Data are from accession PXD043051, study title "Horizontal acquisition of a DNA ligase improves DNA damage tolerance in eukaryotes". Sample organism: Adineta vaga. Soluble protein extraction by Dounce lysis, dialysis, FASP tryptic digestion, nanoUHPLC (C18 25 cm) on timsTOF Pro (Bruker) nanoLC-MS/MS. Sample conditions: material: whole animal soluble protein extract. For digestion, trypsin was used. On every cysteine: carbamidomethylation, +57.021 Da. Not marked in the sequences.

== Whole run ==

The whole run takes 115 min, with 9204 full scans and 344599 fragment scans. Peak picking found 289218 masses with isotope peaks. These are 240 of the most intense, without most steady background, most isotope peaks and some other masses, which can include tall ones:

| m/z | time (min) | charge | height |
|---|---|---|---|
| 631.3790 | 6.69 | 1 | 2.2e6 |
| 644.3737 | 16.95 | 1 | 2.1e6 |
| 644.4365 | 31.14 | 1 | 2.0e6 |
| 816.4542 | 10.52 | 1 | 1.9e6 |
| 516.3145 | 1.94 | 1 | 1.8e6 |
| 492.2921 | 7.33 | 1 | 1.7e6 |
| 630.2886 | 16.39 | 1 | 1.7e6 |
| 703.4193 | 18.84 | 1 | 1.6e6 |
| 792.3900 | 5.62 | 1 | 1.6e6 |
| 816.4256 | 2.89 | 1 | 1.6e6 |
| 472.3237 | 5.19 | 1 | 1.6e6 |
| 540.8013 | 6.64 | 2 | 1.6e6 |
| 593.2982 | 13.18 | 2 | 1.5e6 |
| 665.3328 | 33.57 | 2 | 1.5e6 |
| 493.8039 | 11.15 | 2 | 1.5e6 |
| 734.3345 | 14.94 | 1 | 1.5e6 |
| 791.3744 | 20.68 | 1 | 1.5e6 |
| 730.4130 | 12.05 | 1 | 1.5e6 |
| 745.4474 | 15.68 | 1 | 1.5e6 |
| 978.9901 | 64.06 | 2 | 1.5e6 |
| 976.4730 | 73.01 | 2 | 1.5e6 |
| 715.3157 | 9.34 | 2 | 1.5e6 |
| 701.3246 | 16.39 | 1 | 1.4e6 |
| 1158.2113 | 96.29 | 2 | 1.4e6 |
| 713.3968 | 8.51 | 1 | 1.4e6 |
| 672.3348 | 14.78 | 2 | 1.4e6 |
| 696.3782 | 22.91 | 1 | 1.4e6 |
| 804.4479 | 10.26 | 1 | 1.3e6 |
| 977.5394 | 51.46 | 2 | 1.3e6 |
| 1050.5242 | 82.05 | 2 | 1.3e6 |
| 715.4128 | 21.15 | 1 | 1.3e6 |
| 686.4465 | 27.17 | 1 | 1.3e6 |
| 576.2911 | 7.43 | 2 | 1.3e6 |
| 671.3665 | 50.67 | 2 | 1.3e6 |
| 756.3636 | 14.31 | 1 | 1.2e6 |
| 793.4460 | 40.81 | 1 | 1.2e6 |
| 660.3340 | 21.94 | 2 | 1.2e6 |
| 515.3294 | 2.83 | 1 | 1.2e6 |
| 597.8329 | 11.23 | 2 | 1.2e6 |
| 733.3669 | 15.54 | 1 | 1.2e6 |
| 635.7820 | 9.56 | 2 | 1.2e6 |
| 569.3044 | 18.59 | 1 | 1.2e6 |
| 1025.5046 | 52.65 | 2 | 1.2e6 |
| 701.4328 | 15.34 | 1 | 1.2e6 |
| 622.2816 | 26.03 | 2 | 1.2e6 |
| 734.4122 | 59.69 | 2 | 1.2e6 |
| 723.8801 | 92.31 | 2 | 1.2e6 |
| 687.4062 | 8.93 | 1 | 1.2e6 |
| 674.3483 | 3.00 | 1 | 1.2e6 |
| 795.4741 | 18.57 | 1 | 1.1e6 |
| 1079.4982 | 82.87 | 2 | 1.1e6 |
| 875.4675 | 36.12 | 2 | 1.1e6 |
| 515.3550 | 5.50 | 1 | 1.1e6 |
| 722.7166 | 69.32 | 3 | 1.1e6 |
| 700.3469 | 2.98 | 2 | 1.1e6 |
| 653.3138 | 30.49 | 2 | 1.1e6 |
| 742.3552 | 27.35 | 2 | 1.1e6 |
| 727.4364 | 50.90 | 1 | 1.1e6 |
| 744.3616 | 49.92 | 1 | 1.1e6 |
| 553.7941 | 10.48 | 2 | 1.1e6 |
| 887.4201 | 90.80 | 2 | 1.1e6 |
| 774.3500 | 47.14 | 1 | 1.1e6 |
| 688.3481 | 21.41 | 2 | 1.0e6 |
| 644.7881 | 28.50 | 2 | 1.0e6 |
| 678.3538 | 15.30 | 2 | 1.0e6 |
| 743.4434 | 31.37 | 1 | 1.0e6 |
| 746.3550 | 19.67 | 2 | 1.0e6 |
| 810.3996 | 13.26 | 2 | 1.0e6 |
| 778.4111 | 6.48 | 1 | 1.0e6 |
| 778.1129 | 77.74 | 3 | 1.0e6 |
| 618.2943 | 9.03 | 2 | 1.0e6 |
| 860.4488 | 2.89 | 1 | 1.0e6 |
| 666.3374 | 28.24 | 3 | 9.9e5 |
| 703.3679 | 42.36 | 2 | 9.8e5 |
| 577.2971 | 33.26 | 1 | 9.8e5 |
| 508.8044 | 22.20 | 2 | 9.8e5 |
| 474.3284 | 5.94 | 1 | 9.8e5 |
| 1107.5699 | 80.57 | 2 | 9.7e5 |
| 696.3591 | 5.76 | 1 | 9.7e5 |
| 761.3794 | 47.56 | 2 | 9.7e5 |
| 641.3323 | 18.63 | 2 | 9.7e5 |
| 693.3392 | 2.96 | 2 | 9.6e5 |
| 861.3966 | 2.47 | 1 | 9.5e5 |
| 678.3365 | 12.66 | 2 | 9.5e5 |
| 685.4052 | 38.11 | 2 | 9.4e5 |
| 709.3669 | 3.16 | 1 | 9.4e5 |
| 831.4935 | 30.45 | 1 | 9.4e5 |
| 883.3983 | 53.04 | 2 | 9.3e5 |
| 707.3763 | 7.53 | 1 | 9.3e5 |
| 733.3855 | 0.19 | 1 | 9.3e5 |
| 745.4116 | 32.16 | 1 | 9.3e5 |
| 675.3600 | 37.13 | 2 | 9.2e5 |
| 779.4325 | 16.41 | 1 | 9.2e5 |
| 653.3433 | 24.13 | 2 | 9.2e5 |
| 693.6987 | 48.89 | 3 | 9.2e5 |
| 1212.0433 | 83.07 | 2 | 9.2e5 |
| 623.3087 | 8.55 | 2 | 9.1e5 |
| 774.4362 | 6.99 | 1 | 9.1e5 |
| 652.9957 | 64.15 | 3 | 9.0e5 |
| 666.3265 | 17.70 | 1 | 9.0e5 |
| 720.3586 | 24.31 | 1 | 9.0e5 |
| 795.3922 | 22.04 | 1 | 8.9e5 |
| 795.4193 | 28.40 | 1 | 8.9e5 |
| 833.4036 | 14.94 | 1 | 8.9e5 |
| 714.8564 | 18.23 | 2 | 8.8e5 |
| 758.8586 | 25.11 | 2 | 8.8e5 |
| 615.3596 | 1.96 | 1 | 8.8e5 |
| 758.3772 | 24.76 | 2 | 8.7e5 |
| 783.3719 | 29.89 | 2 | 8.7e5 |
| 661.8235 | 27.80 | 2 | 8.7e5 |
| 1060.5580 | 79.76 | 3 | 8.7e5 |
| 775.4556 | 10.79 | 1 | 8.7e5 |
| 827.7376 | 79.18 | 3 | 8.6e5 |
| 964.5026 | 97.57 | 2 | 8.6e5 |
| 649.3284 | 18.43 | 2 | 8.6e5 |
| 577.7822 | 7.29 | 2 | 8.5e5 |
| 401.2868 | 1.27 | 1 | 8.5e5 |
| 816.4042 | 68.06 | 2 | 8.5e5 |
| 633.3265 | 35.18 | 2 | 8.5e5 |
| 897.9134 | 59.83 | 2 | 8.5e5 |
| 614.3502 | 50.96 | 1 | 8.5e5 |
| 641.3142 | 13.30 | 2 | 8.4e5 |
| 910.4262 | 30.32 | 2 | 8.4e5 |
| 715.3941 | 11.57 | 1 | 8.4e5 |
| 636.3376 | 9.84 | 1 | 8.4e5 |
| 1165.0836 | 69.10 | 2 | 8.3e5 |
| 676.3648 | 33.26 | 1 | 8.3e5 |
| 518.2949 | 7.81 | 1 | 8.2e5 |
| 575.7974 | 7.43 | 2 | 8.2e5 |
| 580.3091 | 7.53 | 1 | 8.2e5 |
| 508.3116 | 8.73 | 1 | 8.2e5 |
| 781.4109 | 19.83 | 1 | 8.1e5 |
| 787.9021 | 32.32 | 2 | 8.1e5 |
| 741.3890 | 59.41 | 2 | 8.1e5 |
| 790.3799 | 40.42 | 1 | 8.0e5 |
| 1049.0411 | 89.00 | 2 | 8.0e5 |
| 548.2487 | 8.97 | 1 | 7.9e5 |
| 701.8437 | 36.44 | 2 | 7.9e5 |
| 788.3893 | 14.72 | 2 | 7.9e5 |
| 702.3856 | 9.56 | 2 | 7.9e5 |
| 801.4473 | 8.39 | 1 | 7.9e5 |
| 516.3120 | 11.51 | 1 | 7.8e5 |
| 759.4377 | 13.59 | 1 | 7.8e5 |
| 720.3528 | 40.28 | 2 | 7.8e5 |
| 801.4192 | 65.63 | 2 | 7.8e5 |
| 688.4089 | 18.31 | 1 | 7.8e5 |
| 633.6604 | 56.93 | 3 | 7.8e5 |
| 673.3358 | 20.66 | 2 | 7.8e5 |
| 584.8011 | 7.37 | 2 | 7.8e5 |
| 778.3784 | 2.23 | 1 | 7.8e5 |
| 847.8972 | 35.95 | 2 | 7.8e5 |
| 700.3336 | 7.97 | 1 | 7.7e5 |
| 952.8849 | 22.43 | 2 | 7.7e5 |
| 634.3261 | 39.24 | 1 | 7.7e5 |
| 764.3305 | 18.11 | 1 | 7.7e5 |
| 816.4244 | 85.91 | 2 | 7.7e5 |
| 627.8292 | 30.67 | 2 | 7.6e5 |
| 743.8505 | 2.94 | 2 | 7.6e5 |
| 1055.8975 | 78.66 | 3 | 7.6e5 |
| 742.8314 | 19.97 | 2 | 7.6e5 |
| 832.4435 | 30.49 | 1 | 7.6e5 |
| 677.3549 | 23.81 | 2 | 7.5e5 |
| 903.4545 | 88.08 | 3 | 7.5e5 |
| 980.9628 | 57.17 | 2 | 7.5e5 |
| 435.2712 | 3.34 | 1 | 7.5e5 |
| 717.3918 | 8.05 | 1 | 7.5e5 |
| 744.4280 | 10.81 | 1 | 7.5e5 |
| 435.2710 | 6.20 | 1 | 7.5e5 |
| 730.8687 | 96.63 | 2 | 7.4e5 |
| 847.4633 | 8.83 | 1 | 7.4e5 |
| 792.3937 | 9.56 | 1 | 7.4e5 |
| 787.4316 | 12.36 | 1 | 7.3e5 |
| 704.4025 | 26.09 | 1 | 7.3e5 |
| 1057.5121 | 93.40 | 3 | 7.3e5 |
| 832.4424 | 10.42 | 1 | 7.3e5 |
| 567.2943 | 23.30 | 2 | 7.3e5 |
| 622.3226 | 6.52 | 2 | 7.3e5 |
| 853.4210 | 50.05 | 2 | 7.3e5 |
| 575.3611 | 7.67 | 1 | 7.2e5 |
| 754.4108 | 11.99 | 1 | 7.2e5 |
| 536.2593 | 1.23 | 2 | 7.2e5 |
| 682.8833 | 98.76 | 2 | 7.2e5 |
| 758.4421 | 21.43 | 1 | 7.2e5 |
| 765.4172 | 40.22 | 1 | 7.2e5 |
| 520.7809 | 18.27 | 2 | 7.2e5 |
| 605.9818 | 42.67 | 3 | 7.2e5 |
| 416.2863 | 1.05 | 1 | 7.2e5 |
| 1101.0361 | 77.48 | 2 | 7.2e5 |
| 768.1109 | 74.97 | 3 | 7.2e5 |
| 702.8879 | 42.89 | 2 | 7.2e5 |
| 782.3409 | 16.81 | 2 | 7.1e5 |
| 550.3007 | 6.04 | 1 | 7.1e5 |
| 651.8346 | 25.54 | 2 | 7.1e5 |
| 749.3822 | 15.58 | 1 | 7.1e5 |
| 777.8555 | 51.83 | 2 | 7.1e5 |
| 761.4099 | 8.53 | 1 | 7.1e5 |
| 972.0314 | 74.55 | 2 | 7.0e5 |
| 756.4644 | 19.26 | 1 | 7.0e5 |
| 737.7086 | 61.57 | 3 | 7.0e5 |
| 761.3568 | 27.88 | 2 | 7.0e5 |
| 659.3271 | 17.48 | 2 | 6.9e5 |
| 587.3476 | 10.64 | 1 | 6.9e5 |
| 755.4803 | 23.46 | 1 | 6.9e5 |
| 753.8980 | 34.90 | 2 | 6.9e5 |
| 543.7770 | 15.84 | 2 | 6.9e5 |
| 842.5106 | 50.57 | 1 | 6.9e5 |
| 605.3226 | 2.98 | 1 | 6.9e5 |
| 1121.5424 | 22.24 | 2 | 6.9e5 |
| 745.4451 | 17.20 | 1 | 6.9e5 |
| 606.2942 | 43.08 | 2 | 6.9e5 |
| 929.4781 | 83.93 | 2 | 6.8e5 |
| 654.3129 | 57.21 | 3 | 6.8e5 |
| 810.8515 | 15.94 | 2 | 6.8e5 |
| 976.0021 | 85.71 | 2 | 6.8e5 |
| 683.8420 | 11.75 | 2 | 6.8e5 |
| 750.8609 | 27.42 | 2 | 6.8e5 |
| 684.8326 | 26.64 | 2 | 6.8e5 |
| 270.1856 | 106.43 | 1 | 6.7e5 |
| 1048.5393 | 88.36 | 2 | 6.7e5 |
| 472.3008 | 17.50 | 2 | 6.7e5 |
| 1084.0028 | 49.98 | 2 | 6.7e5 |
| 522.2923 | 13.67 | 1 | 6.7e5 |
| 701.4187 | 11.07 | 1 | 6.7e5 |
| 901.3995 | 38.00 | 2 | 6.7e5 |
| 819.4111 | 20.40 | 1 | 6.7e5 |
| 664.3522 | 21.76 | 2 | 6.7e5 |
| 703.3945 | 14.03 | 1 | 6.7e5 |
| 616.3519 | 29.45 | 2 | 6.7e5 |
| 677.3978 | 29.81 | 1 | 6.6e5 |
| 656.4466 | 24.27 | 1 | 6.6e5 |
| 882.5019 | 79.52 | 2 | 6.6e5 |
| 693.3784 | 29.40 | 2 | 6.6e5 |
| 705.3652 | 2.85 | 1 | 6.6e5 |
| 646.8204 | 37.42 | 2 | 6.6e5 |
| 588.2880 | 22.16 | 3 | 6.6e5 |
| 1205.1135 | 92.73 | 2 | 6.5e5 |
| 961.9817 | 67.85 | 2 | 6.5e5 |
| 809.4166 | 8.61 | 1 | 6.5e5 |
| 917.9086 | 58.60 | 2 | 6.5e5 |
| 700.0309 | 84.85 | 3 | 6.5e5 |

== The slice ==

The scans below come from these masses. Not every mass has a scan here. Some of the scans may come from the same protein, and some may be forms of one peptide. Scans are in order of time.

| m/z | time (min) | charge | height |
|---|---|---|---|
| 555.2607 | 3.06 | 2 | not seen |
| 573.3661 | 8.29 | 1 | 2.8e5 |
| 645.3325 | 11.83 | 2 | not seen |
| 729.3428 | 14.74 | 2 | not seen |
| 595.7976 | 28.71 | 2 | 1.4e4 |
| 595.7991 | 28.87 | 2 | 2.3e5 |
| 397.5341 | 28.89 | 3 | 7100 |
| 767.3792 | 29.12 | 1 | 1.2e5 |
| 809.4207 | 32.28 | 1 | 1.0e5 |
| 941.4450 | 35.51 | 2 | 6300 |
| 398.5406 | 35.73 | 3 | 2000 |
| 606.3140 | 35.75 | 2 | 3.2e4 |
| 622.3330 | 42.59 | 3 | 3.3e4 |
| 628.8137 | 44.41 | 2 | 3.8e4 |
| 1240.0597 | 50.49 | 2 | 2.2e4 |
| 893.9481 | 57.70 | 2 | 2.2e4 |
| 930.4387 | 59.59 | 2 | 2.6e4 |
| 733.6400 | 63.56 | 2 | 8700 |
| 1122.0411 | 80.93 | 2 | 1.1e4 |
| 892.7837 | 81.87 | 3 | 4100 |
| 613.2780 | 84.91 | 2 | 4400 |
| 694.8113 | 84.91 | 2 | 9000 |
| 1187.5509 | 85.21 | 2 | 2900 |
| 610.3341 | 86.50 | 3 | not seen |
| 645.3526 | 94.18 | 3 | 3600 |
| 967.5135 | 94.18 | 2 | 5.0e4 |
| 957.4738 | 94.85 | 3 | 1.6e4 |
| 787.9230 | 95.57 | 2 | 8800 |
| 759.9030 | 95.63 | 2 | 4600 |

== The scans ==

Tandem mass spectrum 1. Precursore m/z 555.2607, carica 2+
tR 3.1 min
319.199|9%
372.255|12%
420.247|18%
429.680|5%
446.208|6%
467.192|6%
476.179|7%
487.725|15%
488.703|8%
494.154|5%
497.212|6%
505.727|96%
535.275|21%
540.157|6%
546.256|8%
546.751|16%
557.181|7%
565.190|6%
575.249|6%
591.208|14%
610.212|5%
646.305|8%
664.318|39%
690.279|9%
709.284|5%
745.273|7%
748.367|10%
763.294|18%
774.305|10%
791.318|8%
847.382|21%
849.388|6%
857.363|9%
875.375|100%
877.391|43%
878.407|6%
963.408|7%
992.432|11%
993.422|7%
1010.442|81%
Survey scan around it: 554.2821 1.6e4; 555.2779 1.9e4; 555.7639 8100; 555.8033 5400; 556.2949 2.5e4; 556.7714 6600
Interpretation: VYS[Dehydrated]NEDTATK
Confidence in the match: fairly confident, 85%
Other possibilities: none
Source protein: Elongation factor 1-gamma (KXQ929_LOCUS21860, A0A819GHZ3, Adineta steineri)
Labelled peaks:
319.199: y3
420.247: y4
446.208: b4
476.179: YS[Dehydrated]NE internal
497.212: y9-NH3(2+)
505.727: y9(2+)
535.275: y5
546.256: precursor-H2O(2+)
546.751: precursor-NH3(2+)
575.249: b5
646.305: y6-H2O
664.318: y6
690.279: b6
774.305: b7-NH3
791.318: b7
847.382: y8
963.408: b9
992.432: y9-H2O
993.422: y9-NH3
1010.442: y9

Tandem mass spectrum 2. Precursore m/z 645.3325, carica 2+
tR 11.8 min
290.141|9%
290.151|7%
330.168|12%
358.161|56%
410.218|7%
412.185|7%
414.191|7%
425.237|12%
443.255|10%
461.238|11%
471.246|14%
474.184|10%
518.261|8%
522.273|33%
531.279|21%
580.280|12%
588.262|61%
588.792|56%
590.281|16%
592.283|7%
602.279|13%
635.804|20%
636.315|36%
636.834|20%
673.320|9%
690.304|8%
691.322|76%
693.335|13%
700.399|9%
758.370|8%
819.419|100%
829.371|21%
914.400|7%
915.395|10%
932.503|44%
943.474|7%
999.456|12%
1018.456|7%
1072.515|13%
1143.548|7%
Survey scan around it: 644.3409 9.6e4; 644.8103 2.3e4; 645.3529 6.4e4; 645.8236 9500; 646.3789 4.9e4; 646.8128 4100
Interpretation: LDEIKTENEAK
Confidence in the match: confident, 99%
Other possibilities: none
Source protein: CRIM domain-containing protein (XAT740_LOCUS2460, A0A813S5X1, Adineta ricciae)
Labelled peaks:
330.168: a3
358.161: b3
410.218: y7(2+)
461.238: y4
471.246: b4
474.184: TENE internal
522.273: y9-H2O(2+)
531.279: y9(2+)
580.280: y10-NH3(2+)
588.792: y10(2+)
590.281: y5
673.320: y6-H2O
691.322: y6
700.399: b6
819.419: y7
932.503: y8
943.474: b8
1072.515: b9
1143.548: b10

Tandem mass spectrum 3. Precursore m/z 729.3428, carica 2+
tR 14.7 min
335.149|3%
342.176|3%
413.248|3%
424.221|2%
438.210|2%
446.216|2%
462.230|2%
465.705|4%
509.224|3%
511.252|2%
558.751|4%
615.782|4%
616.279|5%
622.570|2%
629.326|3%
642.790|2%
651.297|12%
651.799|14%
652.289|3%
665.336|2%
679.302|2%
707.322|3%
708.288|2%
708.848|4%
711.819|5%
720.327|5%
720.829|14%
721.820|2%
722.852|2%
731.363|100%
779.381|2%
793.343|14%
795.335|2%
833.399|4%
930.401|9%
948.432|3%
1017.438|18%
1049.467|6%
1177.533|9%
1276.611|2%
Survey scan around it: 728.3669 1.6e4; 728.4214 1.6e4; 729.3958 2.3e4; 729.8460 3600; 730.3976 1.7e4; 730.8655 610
Interpretation: GVANVSHNCALCR
Confidence in the match: confident, 99%
Other possibilities: none
Source protein: E3 ubiquitin-protein ligase (EDS130_LOCUS3110, A0A813QI21, Adineta ricciae)
Labelled peaks:
335.149: y2
342.176: b4
424.221: b5-NH3
438.210: NVSH internal
465.705: y7(2+)
509.224: y8(2+)
511.252: b6-NH3
558.751: y9(2+)
615.782: y10(2+)
616.279: y10(2+) isotope
642.790: y11-NH3(2+)
651.297: y11(2+)
651.799: y11(2+) isotope
665.336: b7
679.302: y5
720.327: precursor-H2O(2+)
720.829: precursor-NH3(2+)
779.381: b8
793.343: y6
930.401: y7
1017.438: y8

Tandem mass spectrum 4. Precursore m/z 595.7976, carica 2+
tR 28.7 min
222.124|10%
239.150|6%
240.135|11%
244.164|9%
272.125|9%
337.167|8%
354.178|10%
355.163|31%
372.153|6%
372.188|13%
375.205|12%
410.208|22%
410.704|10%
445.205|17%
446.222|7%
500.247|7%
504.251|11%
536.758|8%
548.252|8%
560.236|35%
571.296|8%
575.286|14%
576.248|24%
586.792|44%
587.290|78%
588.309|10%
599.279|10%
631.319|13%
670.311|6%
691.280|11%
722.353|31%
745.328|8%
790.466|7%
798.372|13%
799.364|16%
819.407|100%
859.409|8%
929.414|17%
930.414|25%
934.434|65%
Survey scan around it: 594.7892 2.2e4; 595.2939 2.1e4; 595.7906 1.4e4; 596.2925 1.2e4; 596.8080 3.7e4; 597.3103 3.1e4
Interpretation: not identified

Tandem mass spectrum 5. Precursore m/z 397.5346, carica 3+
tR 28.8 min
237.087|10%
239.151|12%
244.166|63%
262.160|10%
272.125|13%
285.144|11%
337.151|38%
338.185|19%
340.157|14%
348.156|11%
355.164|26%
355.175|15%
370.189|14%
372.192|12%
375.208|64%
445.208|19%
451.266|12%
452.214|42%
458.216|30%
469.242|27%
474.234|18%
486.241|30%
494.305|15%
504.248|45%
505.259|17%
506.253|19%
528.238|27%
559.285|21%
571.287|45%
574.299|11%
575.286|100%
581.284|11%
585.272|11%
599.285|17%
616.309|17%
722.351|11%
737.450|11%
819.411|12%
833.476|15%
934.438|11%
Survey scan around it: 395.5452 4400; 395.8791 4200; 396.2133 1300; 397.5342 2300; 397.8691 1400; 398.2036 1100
Interpretation: no reliable match

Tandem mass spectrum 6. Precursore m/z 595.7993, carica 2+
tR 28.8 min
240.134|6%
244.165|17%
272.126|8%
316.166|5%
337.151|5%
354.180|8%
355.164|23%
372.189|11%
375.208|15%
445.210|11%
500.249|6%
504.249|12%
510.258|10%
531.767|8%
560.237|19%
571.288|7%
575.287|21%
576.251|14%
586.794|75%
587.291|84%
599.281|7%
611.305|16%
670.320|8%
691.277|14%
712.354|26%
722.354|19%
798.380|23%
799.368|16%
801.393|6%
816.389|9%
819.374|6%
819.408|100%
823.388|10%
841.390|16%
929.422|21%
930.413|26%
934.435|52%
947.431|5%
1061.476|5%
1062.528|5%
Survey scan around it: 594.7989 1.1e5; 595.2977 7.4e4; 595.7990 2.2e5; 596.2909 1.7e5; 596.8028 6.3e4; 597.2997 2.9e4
Interpretation: none found

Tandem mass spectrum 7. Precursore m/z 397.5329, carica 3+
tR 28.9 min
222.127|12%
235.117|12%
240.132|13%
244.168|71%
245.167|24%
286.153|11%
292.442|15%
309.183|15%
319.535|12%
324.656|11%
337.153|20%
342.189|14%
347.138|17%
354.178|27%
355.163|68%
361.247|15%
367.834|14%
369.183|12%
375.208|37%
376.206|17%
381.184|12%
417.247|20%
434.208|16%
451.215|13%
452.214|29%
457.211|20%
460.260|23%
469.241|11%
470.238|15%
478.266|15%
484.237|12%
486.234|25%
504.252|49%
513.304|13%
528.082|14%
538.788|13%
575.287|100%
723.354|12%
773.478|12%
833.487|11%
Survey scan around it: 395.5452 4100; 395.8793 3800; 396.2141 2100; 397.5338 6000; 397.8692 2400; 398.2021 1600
Interpretation: unassigned

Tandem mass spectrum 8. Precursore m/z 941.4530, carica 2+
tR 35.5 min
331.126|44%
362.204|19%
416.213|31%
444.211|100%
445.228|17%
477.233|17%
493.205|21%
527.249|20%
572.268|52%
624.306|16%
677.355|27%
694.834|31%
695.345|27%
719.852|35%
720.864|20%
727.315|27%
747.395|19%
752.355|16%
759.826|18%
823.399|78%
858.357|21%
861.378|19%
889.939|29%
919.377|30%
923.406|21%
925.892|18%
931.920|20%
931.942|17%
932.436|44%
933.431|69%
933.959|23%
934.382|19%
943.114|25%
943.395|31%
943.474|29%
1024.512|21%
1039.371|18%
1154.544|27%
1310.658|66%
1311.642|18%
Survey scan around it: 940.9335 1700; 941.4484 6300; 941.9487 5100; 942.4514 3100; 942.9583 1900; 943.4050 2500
Interpretation: DTNIQPTYTTIKDDEK
Confidence in the match: tentative, 55%
Other possibilities: none
Source protein: Uncharacterized protein (EDS130_LOCUS13924, A0A814FF01, Adineta ricciae), if the peptide is right
Labelled peaks:
331.126: b3
416.213: a4
444.211: b4
572.268: b5
677.355: PTYTTI internal
719.852: y12(2+)
747.395: y6
752.355: b7-H2O
932.436: precursor-H2O(2+)
933.431: b8
1310.658: y11

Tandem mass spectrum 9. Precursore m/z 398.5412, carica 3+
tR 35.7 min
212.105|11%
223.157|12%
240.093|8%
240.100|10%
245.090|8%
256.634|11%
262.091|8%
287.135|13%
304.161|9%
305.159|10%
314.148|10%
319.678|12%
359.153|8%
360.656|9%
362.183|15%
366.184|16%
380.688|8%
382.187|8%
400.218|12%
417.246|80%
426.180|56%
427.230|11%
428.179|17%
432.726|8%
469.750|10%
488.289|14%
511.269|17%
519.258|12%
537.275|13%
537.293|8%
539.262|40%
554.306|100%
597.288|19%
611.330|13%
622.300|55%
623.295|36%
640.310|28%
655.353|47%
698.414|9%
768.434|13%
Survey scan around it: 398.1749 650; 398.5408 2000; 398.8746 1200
Interpretation: QE[Dehydrated]WLTHLER
Confidence in the match: fairly confident, 85%
Other possibilities: none
Source protein: Uncharacterized protein (EDS130_LOCUS10127, A0A816AW85, Adineta ricciae)
Labelled peaks:
212.105: a2
240.100: b2
287.135: y2-NH3
304.161: y2
400.218: y3-NH3
417.246: y3
426.180: b3
511.269: a4
537.275: y4-NH3
539.262: b4
554.306: y4
622.300: b5-H2O
640.310: b5
655.353: y5
768.434: y6

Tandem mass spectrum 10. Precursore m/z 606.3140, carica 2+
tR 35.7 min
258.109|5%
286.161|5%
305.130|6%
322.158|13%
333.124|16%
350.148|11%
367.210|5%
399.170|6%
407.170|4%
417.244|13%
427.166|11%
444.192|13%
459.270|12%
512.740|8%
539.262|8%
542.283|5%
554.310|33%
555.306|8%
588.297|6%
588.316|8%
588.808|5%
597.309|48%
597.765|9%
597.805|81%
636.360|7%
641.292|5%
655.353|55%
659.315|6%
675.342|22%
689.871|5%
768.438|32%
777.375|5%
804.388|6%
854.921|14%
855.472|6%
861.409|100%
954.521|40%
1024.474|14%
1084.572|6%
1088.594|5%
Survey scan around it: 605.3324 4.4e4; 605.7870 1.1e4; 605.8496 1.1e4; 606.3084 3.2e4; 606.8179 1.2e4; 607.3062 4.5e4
Relative to scan 9, this peptide measures about 18.01 Da heavier. The peaks in common include scan 9's y3, y4, y5 and y6. Shifted by that mass: that scan's b2 to 258.109, b3 to 444.192.
Interpretation: QEWLTHLER
Confidence in the match: confident, 99%
Other possibilities: none
Source protein: Uncharacterized protein (EDS130_LOCUS10127, A0A816AW85, Adineta ricciae)
Labelled peaks:
258.109: b2
417.244: y3
427.166: b3-NH3
444.192: b3
539.262: b4-H2O
542.283: y8(2+)
554.310: y4
597.309: precursor-H2O(2+)
597.805: precursor-NH3(2+)
641.292: b5-NH3
655.353: y5
768.438: y6
777.375: b6-H2O
954.521: y7

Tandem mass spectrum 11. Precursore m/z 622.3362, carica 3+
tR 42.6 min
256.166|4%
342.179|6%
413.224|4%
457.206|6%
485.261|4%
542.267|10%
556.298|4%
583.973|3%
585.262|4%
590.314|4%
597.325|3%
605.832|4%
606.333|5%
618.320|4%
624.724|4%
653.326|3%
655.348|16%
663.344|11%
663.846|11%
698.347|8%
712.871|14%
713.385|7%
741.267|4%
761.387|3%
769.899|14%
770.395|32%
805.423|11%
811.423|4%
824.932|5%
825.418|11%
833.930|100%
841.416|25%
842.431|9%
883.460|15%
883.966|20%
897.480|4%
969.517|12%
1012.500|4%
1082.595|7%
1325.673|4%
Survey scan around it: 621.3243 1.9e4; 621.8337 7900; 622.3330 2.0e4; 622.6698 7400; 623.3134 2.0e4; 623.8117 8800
Interpretation: no confident match

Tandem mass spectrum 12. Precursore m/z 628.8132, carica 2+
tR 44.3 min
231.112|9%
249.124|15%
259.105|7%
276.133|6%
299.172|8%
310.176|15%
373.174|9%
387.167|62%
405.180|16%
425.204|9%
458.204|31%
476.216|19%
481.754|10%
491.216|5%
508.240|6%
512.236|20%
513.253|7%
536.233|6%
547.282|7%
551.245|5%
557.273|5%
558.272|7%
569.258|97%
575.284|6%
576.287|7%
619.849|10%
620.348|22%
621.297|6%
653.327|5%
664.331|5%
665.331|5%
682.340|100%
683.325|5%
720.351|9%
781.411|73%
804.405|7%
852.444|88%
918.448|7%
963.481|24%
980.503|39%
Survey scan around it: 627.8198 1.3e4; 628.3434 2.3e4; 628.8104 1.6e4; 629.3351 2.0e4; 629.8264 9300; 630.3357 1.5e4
Interpretation: EFQAVLGSDYK
Confidence in the match: confident, 99%
Other possibilities: none
Source protein: Elongation factor 1-gamma (KXQ929_LOCUS21860, A0A819GHZ3, Adineta steineri)
Labelled peaks:
249.124: a2
259.105: b2-H2O
276.133: FQ internal
299.172: QAV internal
310.176: y2
373.174: LGSD internal
387.167: b3-H2O
405.180: b3
425.204: y3
458.204: b4-H2O
476.216: b4
481.754: y9-H2O(2+)
512.236: y4
551.245: y5-H2O
557.273: b5-H2O
569.258: y5
575.284: b5
664.331: y6-H2O
682.340: y6
781.411: y7
852.444: y8
963.481: y9-NH3
980.503: y9

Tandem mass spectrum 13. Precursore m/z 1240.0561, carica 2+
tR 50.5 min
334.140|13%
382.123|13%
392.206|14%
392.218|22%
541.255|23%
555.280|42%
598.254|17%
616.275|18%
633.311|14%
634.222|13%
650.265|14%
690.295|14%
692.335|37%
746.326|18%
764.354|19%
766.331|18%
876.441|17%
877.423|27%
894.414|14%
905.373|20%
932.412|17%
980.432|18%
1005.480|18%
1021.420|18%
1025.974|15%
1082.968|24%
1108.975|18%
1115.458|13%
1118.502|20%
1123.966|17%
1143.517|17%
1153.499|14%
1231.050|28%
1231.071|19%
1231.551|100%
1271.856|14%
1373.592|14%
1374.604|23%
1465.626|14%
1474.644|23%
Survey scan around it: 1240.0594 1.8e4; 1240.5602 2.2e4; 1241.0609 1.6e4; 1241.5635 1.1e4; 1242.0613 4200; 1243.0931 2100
Interpretation: unassigned

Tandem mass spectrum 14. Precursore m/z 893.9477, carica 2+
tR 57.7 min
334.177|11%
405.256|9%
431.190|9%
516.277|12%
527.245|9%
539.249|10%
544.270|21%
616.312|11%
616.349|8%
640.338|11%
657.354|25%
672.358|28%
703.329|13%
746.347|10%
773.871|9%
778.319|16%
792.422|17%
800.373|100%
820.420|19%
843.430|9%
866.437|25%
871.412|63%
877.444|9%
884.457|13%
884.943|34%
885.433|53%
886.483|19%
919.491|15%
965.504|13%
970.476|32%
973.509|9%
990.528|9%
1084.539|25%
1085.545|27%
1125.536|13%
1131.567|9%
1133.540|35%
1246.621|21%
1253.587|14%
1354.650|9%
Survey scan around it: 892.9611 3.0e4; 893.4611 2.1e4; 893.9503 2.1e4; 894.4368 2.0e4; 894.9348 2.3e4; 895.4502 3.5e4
Interpretation: unknown

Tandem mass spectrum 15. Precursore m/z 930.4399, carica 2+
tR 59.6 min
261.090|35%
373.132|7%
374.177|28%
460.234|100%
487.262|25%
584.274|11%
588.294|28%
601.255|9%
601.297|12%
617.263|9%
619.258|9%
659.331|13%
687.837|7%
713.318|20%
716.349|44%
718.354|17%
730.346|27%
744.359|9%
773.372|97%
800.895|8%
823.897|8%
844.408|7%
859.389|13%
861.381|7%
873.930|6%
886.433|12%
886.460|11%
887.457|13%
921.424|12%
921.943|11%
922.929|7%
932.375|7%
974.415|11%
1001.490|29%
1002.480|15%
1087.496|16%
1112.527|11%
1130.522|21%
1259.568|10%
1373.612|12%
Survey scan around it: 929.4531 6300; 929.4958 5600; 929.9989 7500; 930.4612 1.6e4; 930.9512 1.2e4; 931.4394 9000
Interpretation: not identified

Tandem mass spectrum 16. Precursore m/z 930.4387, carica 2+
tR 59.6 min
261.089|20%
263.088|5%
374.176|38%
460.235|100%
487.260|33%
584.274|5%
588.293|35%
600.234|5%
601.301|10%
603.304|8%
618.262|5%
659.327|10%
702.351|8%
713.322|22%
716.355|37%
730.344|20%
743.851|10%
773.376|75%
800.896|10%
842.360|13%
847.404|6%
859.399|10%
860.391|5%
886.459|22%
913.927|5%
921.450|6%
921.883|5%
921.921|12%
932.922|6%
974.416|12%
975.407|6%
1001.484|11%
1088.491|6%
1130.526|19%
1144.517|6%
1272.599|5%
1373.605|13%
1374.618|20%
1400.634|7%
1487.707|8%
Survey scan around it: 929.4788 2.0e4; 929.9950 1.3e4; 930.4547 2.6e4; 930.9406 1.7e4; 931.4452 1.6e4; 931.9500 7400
Interpretation: unidentified

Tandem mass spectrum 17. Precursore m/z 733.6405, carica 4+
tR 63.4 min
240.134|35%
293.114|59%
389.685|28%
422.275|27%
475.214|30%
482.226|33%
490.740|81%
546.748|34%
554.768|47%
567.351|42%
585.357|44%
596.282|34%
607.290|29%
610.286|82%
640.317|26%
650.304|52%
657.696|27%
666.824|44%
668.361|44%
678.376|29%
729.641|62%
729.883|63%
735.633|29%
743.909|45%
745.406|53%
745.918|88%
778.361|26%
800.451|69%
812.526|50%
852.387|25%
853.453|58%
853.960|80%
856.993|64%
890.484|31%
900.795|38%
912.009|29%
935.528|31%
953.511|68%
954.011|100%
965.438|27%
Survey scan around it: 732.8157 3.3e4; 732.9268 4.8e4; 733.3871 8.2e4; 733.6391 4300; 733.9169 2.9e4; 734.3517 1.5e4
Interpretation: unassigned

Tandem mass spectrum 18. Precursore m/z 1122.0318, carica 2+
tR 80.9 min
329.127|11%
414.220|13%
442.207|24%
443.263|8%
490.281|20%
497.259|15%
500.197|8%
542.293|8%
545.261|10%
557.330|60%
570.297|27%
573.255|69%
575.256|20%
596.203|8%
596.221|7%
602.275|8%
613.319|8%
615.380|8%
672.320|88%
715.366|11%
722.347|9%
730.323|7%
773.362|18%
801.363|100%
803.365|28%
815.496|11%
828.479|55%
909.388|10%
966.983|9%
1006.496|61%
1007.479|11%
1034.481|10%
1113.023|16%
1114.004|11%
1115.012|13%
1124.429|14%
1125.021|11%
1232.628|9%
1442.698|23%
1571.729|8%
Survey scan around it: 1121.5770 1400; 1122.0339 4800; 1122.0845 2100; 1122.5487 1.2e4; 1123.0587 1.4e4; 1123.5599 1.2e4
Interpretation: CAPLMVEPDGETDPLQIAMR
Confidence in the match: fairly confident, 90%
Other possibilities: none
Source protein: RPB6 homolog (EDS130_LOCUS29261, A0A815BXX0, Adineta ricciae)
Labelled peaks:
329.127: b3
414.220: a4
442.207: b4
490.281: y4
500.197: PDGET internal
545.261: a5
570.297: PLMVE internal
573.255: b5
672.320: b6
801.363: b7
828.479: y7
1006.496: y18(2+)
1113.023: precursor-H2O(2+)
1442.698: y13
1571.729: y14

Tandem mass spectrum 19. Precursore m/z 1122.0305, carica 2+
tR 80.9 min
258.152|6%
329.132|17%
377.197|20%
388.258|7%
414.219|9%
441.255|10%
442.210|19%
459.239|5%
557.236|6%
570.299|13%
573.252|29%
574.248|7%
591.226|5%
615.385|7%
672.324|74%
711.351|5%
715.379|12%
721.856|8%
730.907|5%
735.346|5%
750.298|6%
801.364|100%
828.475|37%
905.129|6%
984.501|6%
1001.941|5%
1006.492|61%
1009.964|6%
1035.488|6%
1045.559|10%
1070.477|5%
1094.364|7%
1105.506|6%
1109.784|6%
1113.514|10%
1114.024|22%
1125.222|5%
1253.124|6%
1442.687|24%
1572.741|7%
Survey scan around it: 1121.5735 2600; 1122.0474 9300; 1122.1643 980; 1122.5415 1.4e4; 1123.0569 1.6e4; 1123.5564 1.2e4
Same precursor as scan 18 and at about the same time. The peaks in common include that scan's b3, b4, b5, b6, b7, y7, y13 and y18(2+).
Interpretation: CAPLMVEPDGETDPLQIAMR
Confidence in the match: fairly confident, 90%
Other possibilities: none
Source protein: RPB6 homolog (EDS130_LOCUS29261, A0A815BXX0, Adineta ricciae)
Labelled peaks:
329.132: b3
377.197: y3
414.219: a4
441.255: PLMV internal
442.210: b4
570.299: PLMVE internal
573.252: b5
672.324: b6
721.856: y13(2+)
801.364: b7
828.475: y7
1006.492: y18(2+)
1070.477: b10
1113.514: precursor-NH3(2+)
1114.024: precursor-NH3(2+) isotope
1442.687: y13

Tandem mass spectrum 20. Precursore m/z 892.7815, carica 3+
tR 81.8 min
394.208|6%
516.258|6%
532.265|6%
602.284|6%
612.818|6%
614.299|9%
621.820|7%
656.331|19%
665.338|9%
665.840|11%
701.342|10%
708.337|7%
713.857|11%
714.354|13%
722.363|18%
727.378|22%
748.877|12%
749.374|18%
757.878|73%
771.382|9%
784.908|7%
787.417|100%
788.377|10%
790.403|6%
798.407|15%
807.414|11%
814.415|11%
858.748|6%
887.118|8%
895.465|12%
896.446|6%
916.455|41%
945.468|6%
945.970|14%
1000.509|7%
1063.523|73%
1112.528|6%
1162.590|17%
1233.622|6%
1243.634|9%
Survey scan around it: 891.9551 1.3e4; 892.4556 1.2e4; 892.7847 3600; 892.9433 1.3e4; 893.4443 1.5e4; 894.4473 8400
Interpretation: AYHELLSVSEISNAVFEPANQMVK
Confidence in the match: tentative, 40%
Other possibilities: none
Labelled peaks:
394.208: y7(2+)
532.265: y9(2+)
612.818: b11-H2O(2+)
614.299: b5
621.820: b11(2+)
656.331: b12-H2O(2+)
665.338: b12(2+)
665.840: b12(2+) isotope
722.363: b13(2+)
727.378: b6
748.877: b14-H2O(2+)
749.374: b14-NH3(2+)
757.878: b14(2+)
787.417: y7
798.407: b15-H2O(2+)
807.414: b15(2+)
814.415: b7
887.118: precursor-NH3(3+)
895.465: b8-H2O
916.455: y8
945.468: b17(2+)
945.970: b17(2+) isotope
1000.509: b9
1063.523: y9
1162.590: y10
1233.622: y11

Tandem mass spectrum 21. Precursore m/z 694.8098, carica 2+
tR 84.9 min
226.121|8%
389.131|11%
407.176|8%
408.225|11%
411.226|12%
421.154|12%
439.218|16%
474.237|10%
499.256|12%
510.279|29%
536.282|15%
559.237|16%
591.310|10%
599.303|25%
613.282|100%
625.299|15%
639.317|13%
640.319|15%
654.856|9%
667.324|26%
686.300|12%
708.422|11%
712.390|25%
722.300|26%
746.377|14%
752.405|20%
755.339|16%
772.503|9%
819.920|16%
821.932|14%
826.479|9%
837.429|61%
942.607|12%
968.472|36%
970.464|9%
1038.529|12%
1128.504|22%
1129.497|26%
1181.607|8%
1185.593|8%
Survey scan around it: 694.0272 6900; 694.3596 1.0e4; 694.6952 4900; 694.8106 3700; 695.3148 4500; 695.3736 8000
Interpretation: YPCMGIMQFNK
Confidence in the match: confident, 99%
Other possibilities: none
Source protein: Elongation factor 1-gamma (KXQ929_LOCUS21860, A0A819GHZ3, Adineta steineri)
Labelled peaks:
389.131: PCM internal
407.176: MQF internal
408.225: y3
421.154: b3
536.282: y4
559.237: PCMGI internal
613.282: y10(2+)
667.324: y5
686.300: precursor-NH3(2+)
722.300: b6
837.429: y7
968.472: y8
1128.504: y9

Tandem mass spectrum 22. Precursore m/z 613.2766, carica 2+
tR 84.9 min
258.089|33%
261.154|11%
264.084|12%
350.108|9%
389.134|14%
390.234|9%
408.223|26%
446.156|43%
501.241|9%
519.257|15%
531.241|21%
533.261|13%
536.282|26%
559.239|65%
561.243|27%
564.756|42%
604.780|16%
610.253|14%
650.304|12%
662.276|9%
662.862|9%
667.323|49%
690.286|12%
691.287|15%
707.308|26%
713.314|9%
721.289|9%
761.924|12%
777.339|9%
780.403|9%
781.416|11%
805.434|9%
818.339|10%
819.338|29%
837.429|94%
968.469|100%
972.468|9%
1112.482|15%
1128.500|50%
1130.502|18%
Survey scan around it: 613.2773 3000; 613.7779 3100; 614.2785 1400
Relative to scan 21, this peptide measures about 163.07 Da lighter. The two peak together, so the shorter may have broken off the longer in the ion source. The peaks in common include scan 21's y3, y4, y5, y7, y8 and y9. Moved by the same mass: that scan's b3 to 258.089 (b2 here), b6 to 559.239 (b5 here).
Interpretation: PCMGIMQFNK
Confidence in the match: confident, 99%
Other possibilities: none
Source protein: Elongation factor 1-gamma (KXQ929_LOCUS21860, A0A819GHZ3, Adineta steineri)
Labelled peaks:
258.089: b2
261.154: y2
389.134: b3
408.223: y3
446.156: b4
519.257: y4-NH3
531.241: a5
536.282: y4
559.239: b5
564.756: y9(2+)
650.304: y5-NH3
667.323: y5
690.286: b6
780.403: y6
818.339: b7
837.429: y7
968.469: y8
1128.500: y9

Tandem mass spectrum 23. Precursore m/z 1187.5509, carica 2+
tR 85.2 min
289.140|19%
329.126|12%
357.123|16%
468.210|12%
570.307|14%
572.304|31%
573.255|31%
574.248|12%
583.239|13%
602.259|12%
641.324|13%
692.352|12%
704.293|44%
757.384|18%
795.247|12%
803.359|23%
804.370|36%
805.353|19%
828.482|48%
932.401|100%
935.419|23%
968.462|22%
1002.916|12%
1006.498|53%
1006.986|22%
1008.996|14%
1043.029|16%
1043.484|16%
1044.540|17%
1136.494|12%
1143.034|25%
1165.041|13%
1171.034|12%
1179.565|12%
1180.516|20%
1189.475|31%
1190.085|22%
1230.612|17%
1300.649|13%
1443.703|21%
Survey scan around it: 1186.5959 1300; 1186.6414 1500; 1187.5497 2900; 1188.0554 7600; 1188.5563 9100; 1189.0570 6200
Compared with scan 18, this peptide measures about 131.04 Da heavier. Shared peaks include that scan's y7 and y18(2+). Moved by the same mass: that scan's b4 to 573.255 (b5 here), b5 to 704.293 (b6 here), b6 to 803.359 (b7 here), b7 to 932.401 (b8 here).
Interpretation: MCAPLMVEPDGETDPLQIAMR
Confidence in the match: fairly confident, 90%
Other possibilities: none
Source protein: RPB6 homolog (EDS130_LOCUS29261, A0A815BXX0, Adineta ricciae)
Labelled peaks:
329.126: CAP internal
573.255: b5
704.293: b6
803.359: b7
828.482: y7
932.401: b8
1006.498: y18(2+)
1044.540: y9
1230.612: y11

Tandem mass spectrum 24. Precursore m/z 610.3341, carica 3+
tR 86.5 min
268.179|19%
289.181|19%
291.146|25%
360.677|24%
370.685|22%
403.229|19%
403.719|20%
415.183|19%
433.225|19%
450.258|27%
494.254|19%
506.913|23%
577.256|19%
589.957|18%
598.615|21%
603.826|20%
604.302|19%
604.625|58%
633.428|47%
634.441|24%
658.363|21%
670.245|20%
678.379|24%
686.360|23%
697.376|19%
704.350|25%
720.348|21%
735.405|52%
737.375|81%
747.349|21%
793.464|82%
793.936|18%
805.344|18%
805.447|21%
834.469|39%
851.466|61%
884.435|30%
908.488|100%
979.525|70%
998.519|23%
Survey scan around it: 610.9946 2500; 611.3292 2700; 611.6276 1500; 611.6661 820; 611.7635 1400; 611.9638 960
Interpretation: LMHLNQLADCLLLFK
Confidence in the match: fairly confident, 90%
Other possibilities: none
Source protein: Uncharacterized protein (EDS130_LOCUS30469, A0A813SRD5, Adineta ricciae)
Labelled peaks:
360.677: b6-NH3(2+)
633.428: y5
720.348: b6-NH3
737.375: b6
793.464: y6
908.488: y7
979.525: y8

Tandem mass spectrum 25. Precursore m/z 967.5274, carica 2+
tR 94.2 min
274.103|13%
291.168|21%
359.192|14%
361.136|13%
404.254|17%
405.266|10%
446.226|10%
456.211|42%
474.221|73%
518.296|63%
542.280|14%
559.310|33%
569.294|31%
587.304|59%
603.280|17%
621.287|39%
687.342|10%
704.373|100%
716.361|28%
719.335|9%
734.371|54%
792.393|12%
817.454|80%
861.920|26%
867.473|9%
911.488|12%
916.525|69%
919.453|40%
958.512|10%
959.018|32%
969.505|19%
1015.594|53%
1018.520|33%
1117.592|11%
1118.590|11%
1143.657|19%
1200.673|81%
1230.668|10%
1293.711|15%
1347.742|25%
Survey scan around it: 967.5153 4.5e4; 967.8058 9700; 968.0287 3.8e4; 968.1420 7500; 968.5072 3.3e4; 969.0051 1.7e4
Interpretation: ISSADLFGQVVIWNLSGK
Confidence in the match: confident, 99%
Other possibilities: none
Source protein: Arp2/3 complex 41 kDa subunit (IZO911_LOCUS29123, A0A814X1V3, Adineta steineri)
Labelled peaks:
274.103: SAD internal
291.168: y3
359.192: b4
361.136: SSAD internal
404.254: y4
446.226: a5
456.211: b5-H2O
474.221: b5
518.296: y5
559.310: a6
569.294: b6-H2O
587.304: b6
687.342: y6-NH3
704.373: y6
716.361: b7-H2O
734.371: b7
817.454: y7
867.473: y16(2+)
916.525: y8
919.453: b9
958.512: precursor-H2O(2+)
959.018: precursor-NH3(2+)
1015.594: y9
1018.520: b10
1117.592: b11
1118.590: b11 isotope
1143.657: y10
1200.673: y11
1230.668: b12
1347.742: y12

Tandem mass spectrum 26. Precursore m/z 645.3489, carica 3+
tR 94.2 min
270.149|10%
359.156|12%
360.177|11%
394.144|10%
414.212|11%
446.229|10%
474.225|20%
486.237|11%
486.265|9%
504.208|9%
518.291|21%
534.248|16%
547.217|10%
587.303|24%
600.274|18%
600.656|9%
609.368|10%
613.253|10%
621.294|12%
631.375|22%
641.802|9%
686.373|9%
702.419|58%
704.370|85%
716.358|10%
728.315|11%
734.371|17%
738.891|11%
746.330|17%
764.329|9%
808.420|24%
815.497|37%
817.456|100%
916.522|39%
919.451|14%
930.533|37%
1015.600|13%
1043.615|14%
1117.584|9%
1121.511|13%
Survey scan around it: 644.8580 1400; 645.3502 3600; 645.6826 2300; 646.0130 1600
Same neutral mass as scan 25, in a different charge state and at about the same time. Recurring here: scan 25's b7, b9, b11, y5, y6, y7, y8 and y9.
Interpretation: ISSADLFGQVVIWNLSGK
Confidence in the match: fairly confident, 90%
Other possibilities: none
Source protein: Arp2/3 complex 41 kDa subunit (IZO911_LOCUS29123, A0A814X1V3, Adineta steineri)
Labelled peaks:
270.149: b3-H2O
414.212: IWN internal
474.225: b5
518.291: y5
587.303: b6
704.370: y6
716.358: b7-H2O
734.371: b7
817.456: y7
916.522: y8
919.451: b9
1015.600: y9
1117.584: b11

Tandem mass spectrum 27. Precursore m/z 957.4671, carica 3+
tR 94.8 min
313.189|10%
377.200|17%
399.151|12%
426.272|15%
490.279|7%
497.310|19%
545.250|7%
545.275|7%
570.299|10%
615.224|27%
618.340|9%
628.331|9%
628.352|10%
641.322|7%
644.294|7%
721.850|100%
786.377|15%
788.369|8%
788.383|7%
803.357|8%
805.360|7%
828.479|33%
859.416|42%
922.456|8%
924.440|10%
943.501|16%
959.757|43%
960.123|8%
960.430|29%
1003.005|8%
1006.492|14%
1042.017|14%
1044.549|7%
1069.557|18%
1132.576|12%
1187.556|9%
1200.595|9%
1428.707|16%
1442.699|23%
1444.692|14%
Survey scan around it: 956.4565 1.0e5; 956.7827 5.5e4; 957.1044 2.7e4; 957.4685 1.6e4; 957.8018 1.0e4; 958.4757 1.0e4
Compared with scan 23, this peptide measures about 496.29 Da heavier. Shared peaks include scan 23's y7, y9 and y18(2+). Moved by the same mass: that scan's b5 to 1069.557 (b10 here), b6 to 1200.595 (b11 here), b8 to 1428.707 (b13 here).
Interpretation: ALQIAMCAPLMVEPDGETDPLQIAMR
Confidence in the match: confident, 99%
Other possibilities: none
Source protein: RPB6 homolog (EDS130_LOCUS29261, A0A815BXX0, Adineta ricciae)
Labelled peaks:
313.189: b3
377.200: y3
399.151: EPDG internal
426.272: b4
490.279: y4
497.310: b5
570.299: PLMVE internal
615.224: PDGETD internal
618.340: y5
628.352: b6
721.850: y13(2+)
786.377: y14(2+)
788.383: b7
828.479: y7
859.416: b8
943.501: y8
1006.492: y18(2+)
1042.017: y19(2+)
1044.549: y9
1069.557: b10
1187.556: y21(2+)
1200.595: b11
1428.707: b13
1442.699: y13

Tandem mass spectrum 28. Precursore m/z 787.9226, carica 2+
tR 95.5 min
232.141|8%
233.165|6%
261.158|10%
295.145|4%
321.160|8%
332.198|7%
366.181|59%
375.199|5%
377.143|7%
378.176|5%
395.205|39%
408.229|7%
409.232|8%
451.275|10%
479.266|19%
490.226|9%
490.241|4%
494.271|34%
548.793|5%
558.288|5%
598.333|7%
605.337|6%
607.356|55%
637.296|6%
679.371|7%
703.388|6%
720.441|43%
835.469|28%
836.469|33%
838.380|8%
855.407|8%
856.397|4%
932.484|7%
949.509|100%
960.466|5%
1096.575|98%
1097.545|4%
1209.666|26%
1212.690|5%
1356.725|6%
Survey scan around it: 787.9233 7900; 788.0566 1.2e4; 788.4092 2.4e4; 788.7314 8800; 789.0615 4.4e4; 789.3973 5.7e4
Interpretation: AFFLFNDILVYGR
Confidence in the match: confident, 99%
Other possibilities: none
Source protein: Uncharacterized protein (EDS130_LOCUS10127, A0A816AW85, Adineta ricciae)
Labelled peaks:
232.141: y2
233.165: FL-CO internal
261.158: FL internal
295.145: FF internal
366.181: b3
377.143: FND internal
378.176: y3-NH3
395.205: y3
408.229: FFL internal
409.232: y7-H2O(2+)
479.266: b4
490.226: LFND internal
494.271: y4
548.793: y9(2+)
605.337: y10(2+)
607.356: y5
720.441: y6
835.469: y7
838.380: b7-NH3
855.407: b7
932.484: y8-NH3
949.509: y8
1096.575: y9
1209.666: y10
1356.725: y11

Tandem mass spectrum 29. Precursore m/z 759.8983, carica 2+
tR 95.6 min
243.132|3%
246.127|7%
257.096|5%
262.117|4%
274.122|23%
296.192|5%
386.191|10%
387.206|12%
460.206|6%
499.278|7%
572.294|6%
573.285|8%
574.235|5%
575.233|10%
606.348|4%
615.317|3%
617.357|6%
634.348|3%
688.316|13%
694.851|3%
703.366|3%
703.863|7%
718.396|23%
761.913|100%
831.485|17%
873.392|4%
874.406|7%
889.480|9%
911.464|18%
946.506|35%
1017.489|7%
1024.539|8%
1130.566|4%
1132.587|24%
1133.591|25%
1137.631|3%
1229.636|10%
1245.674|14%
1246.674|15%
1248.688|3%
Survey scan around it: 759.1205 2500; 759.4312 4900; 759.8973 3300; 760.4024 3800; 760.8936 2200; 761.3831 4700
Interpretation: LCLWDITEDILK
Confidence in the match: confident, 99%
Other possibilities: none
Source protein: Uncharacterized protein (EDS130_LOCUS13924, A0A814FF01, Adineta ricciae)
Labelled peaks:
246.127: a2
274.122: b2
387.206: b3
573.285: b4
575.233: CLWD internal
617.357: y5
688.316: b5
694.851: y11-NH3(2+)
703.366: y11(2+)
718.396: y6
831.485: y7
946.506: y8
1132.587: y9
1133.591: y9 isotope
1245.674: y10
1246.674: y10 isotope

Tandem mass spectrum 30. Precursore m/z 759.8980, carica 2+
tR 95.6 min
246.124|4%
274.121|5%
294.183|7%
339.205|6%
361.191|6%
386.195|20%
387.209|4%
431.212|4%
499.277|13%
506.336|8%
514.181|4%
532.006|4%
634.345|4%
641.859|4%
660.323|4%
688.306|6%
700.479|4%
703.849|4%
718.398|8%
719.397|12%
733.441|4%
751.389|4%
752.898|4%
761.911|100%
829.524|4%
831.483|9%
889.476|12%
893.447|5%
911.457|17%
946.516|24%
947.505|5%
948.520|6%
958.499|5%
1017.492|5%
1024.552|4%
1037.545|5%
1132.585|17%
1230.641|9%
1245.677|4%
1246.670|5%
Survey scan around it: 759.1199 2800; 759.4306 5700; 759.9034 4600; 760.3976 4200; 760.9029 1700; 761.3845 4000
The same precursor as scan 29 and at about the same time. Shared peaks include that scan's b2, b3, b5, y6, y7, y8, y9 and y10.
Interpretation: LCLWDITEDILK
Confidence in the match: fairly confident, 90%
Other possibilities: none
Source protein: Uncharacterized protein (EDS130_LOCUS13924, A0A814FF01, Adineta ricciae)
Labelled peaks:
246.124: a2
274.121: b2
387.209: b3
688.306: b5
718.398: y6
751.389: precursor-NH3(2+)
831.483: y7
946.516: y8
1132.585: y9
1245.677: y10
1246.670: y10 isotope

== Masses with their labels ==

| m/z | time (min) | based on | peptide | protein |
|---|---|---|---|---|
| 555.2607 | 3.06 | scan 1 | VYS[Dehydrated]NEDTATK | Elongation factor 1-gamma (A0A819GHZ3) |
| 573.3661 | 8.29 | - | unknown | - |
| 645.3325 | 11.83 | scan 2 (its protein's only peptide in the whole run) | LDEIKTENEAK | CRIM domain-containing protein (A0A813S5X1) (rests on one peptide) |
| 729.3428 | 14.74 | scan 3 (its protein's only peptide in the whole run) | GVANVSHNCALCR | E3 ubiquitin-protein ligase (A0A813QI21) (rests on one peptide) |
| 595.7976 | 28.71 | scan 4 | unknown | - |
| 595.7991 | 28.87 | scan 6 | unknown | - |
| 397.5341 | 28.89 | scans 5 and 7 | unknown | - |
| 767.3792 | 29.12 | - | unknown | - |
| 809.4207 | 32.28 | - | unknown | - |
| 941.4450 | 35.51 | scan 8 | DTNIQPTYTTIKDDEK (uncertain) | Uncharacterized protein (A0A814FF01), if the peptide is right |
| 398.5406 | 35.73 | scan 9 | QE[Dehydrated]WLTHLER | Uncharacterized protein (A0A816AW85) |
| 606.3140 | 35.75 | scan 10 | QEWLTHLER | Uncharacterized protein (A0A816AW85) |
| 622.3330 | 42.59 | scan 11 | unknown | - |
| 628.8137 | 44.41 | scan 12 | EFQAVLGSDYK | Elongation factor 1-gamma (A0A819GHZ3) |
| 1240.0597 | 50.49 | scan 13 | unknown | - |
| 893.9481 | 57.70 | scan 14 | unknown | - |
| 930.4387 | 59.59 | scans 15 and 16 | unknown | - |
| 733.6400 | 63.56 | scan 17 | unknown | - |
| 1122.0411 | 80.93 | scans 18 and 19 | CAPLMVEPDGETDPLQIAMR | RPB6 homolog (A0A815BXX0) |
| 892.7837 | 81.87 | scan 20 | AYHELLSVSEISNAVFEPANQMVK (only a guess) | - |
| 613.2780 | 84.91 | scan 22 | PCMGIMQFNK | Elongation factor 1-gamma (A0A819GHZ3) |
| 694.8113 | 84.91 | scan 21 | YPCMGIMQFNK | Elongation factor 1-gamma (A0A819GHZ3) |
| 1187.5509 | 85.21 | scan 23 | MCAPLMVEPDGETDPLQIAMR | RPB6 homolog (A0A815BXX0) |
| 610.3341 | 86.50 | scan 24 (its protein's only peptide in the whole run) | LMHLNQLADCLLLFK | Uncharacterized protein (A0A813SRD5) (rests on one peptide) |
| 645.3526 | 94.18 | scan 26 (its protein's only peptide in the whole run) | ISSADLFGQVVIWNLSGK | Arp2/3 complex 41 kDa subunit (A0A814X1V3) (rests on one peptide) |
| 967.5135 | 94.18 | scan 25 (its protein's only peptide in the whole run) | ISSADLFGQVVIWNLSGK | Arp2/3 complex 41 kDa subunit (A0A814X1V3) (rests on one peptide) |
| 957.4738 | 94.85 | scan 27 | ALQIAMCAPLMVEPDGETDPLQIAMR | RPB6 homolog (A0A815BXX0) |
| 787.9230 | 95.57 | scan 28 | AFFLFNDILVYGR | Uncharacterized protein (A0A816AW85) |
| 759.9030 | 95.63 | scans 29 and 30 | LCLWDITEDILK | Uncharacterized protein (A0A814FF01) |

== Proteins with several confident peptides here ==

- Scans 1, 12, 21 and 22: 4 peptides of Elongation factor 1-gamma (KXQ929_LOCUS21860, A0A819GHZ3, Adineta steineri). These scans cover residues 118-128, 202-212 and 306-315 of its 624 residues.
- Scans 9, 10 and 28: 2 peptides of Uncharacterized protein (EDS130_LOCUS10127, A0A816AW85, Adineta ricciae). These scans cover residues 71-83 and 137-145 of its 272 residues.
- Scans 18, 19, 23 and 27: 3 peptides of RPB6 homolog (EDS130_LOCUS29261, A0A815BXX0, Adineta ricciae). These scans cover residues 91-116 of its 148 residues.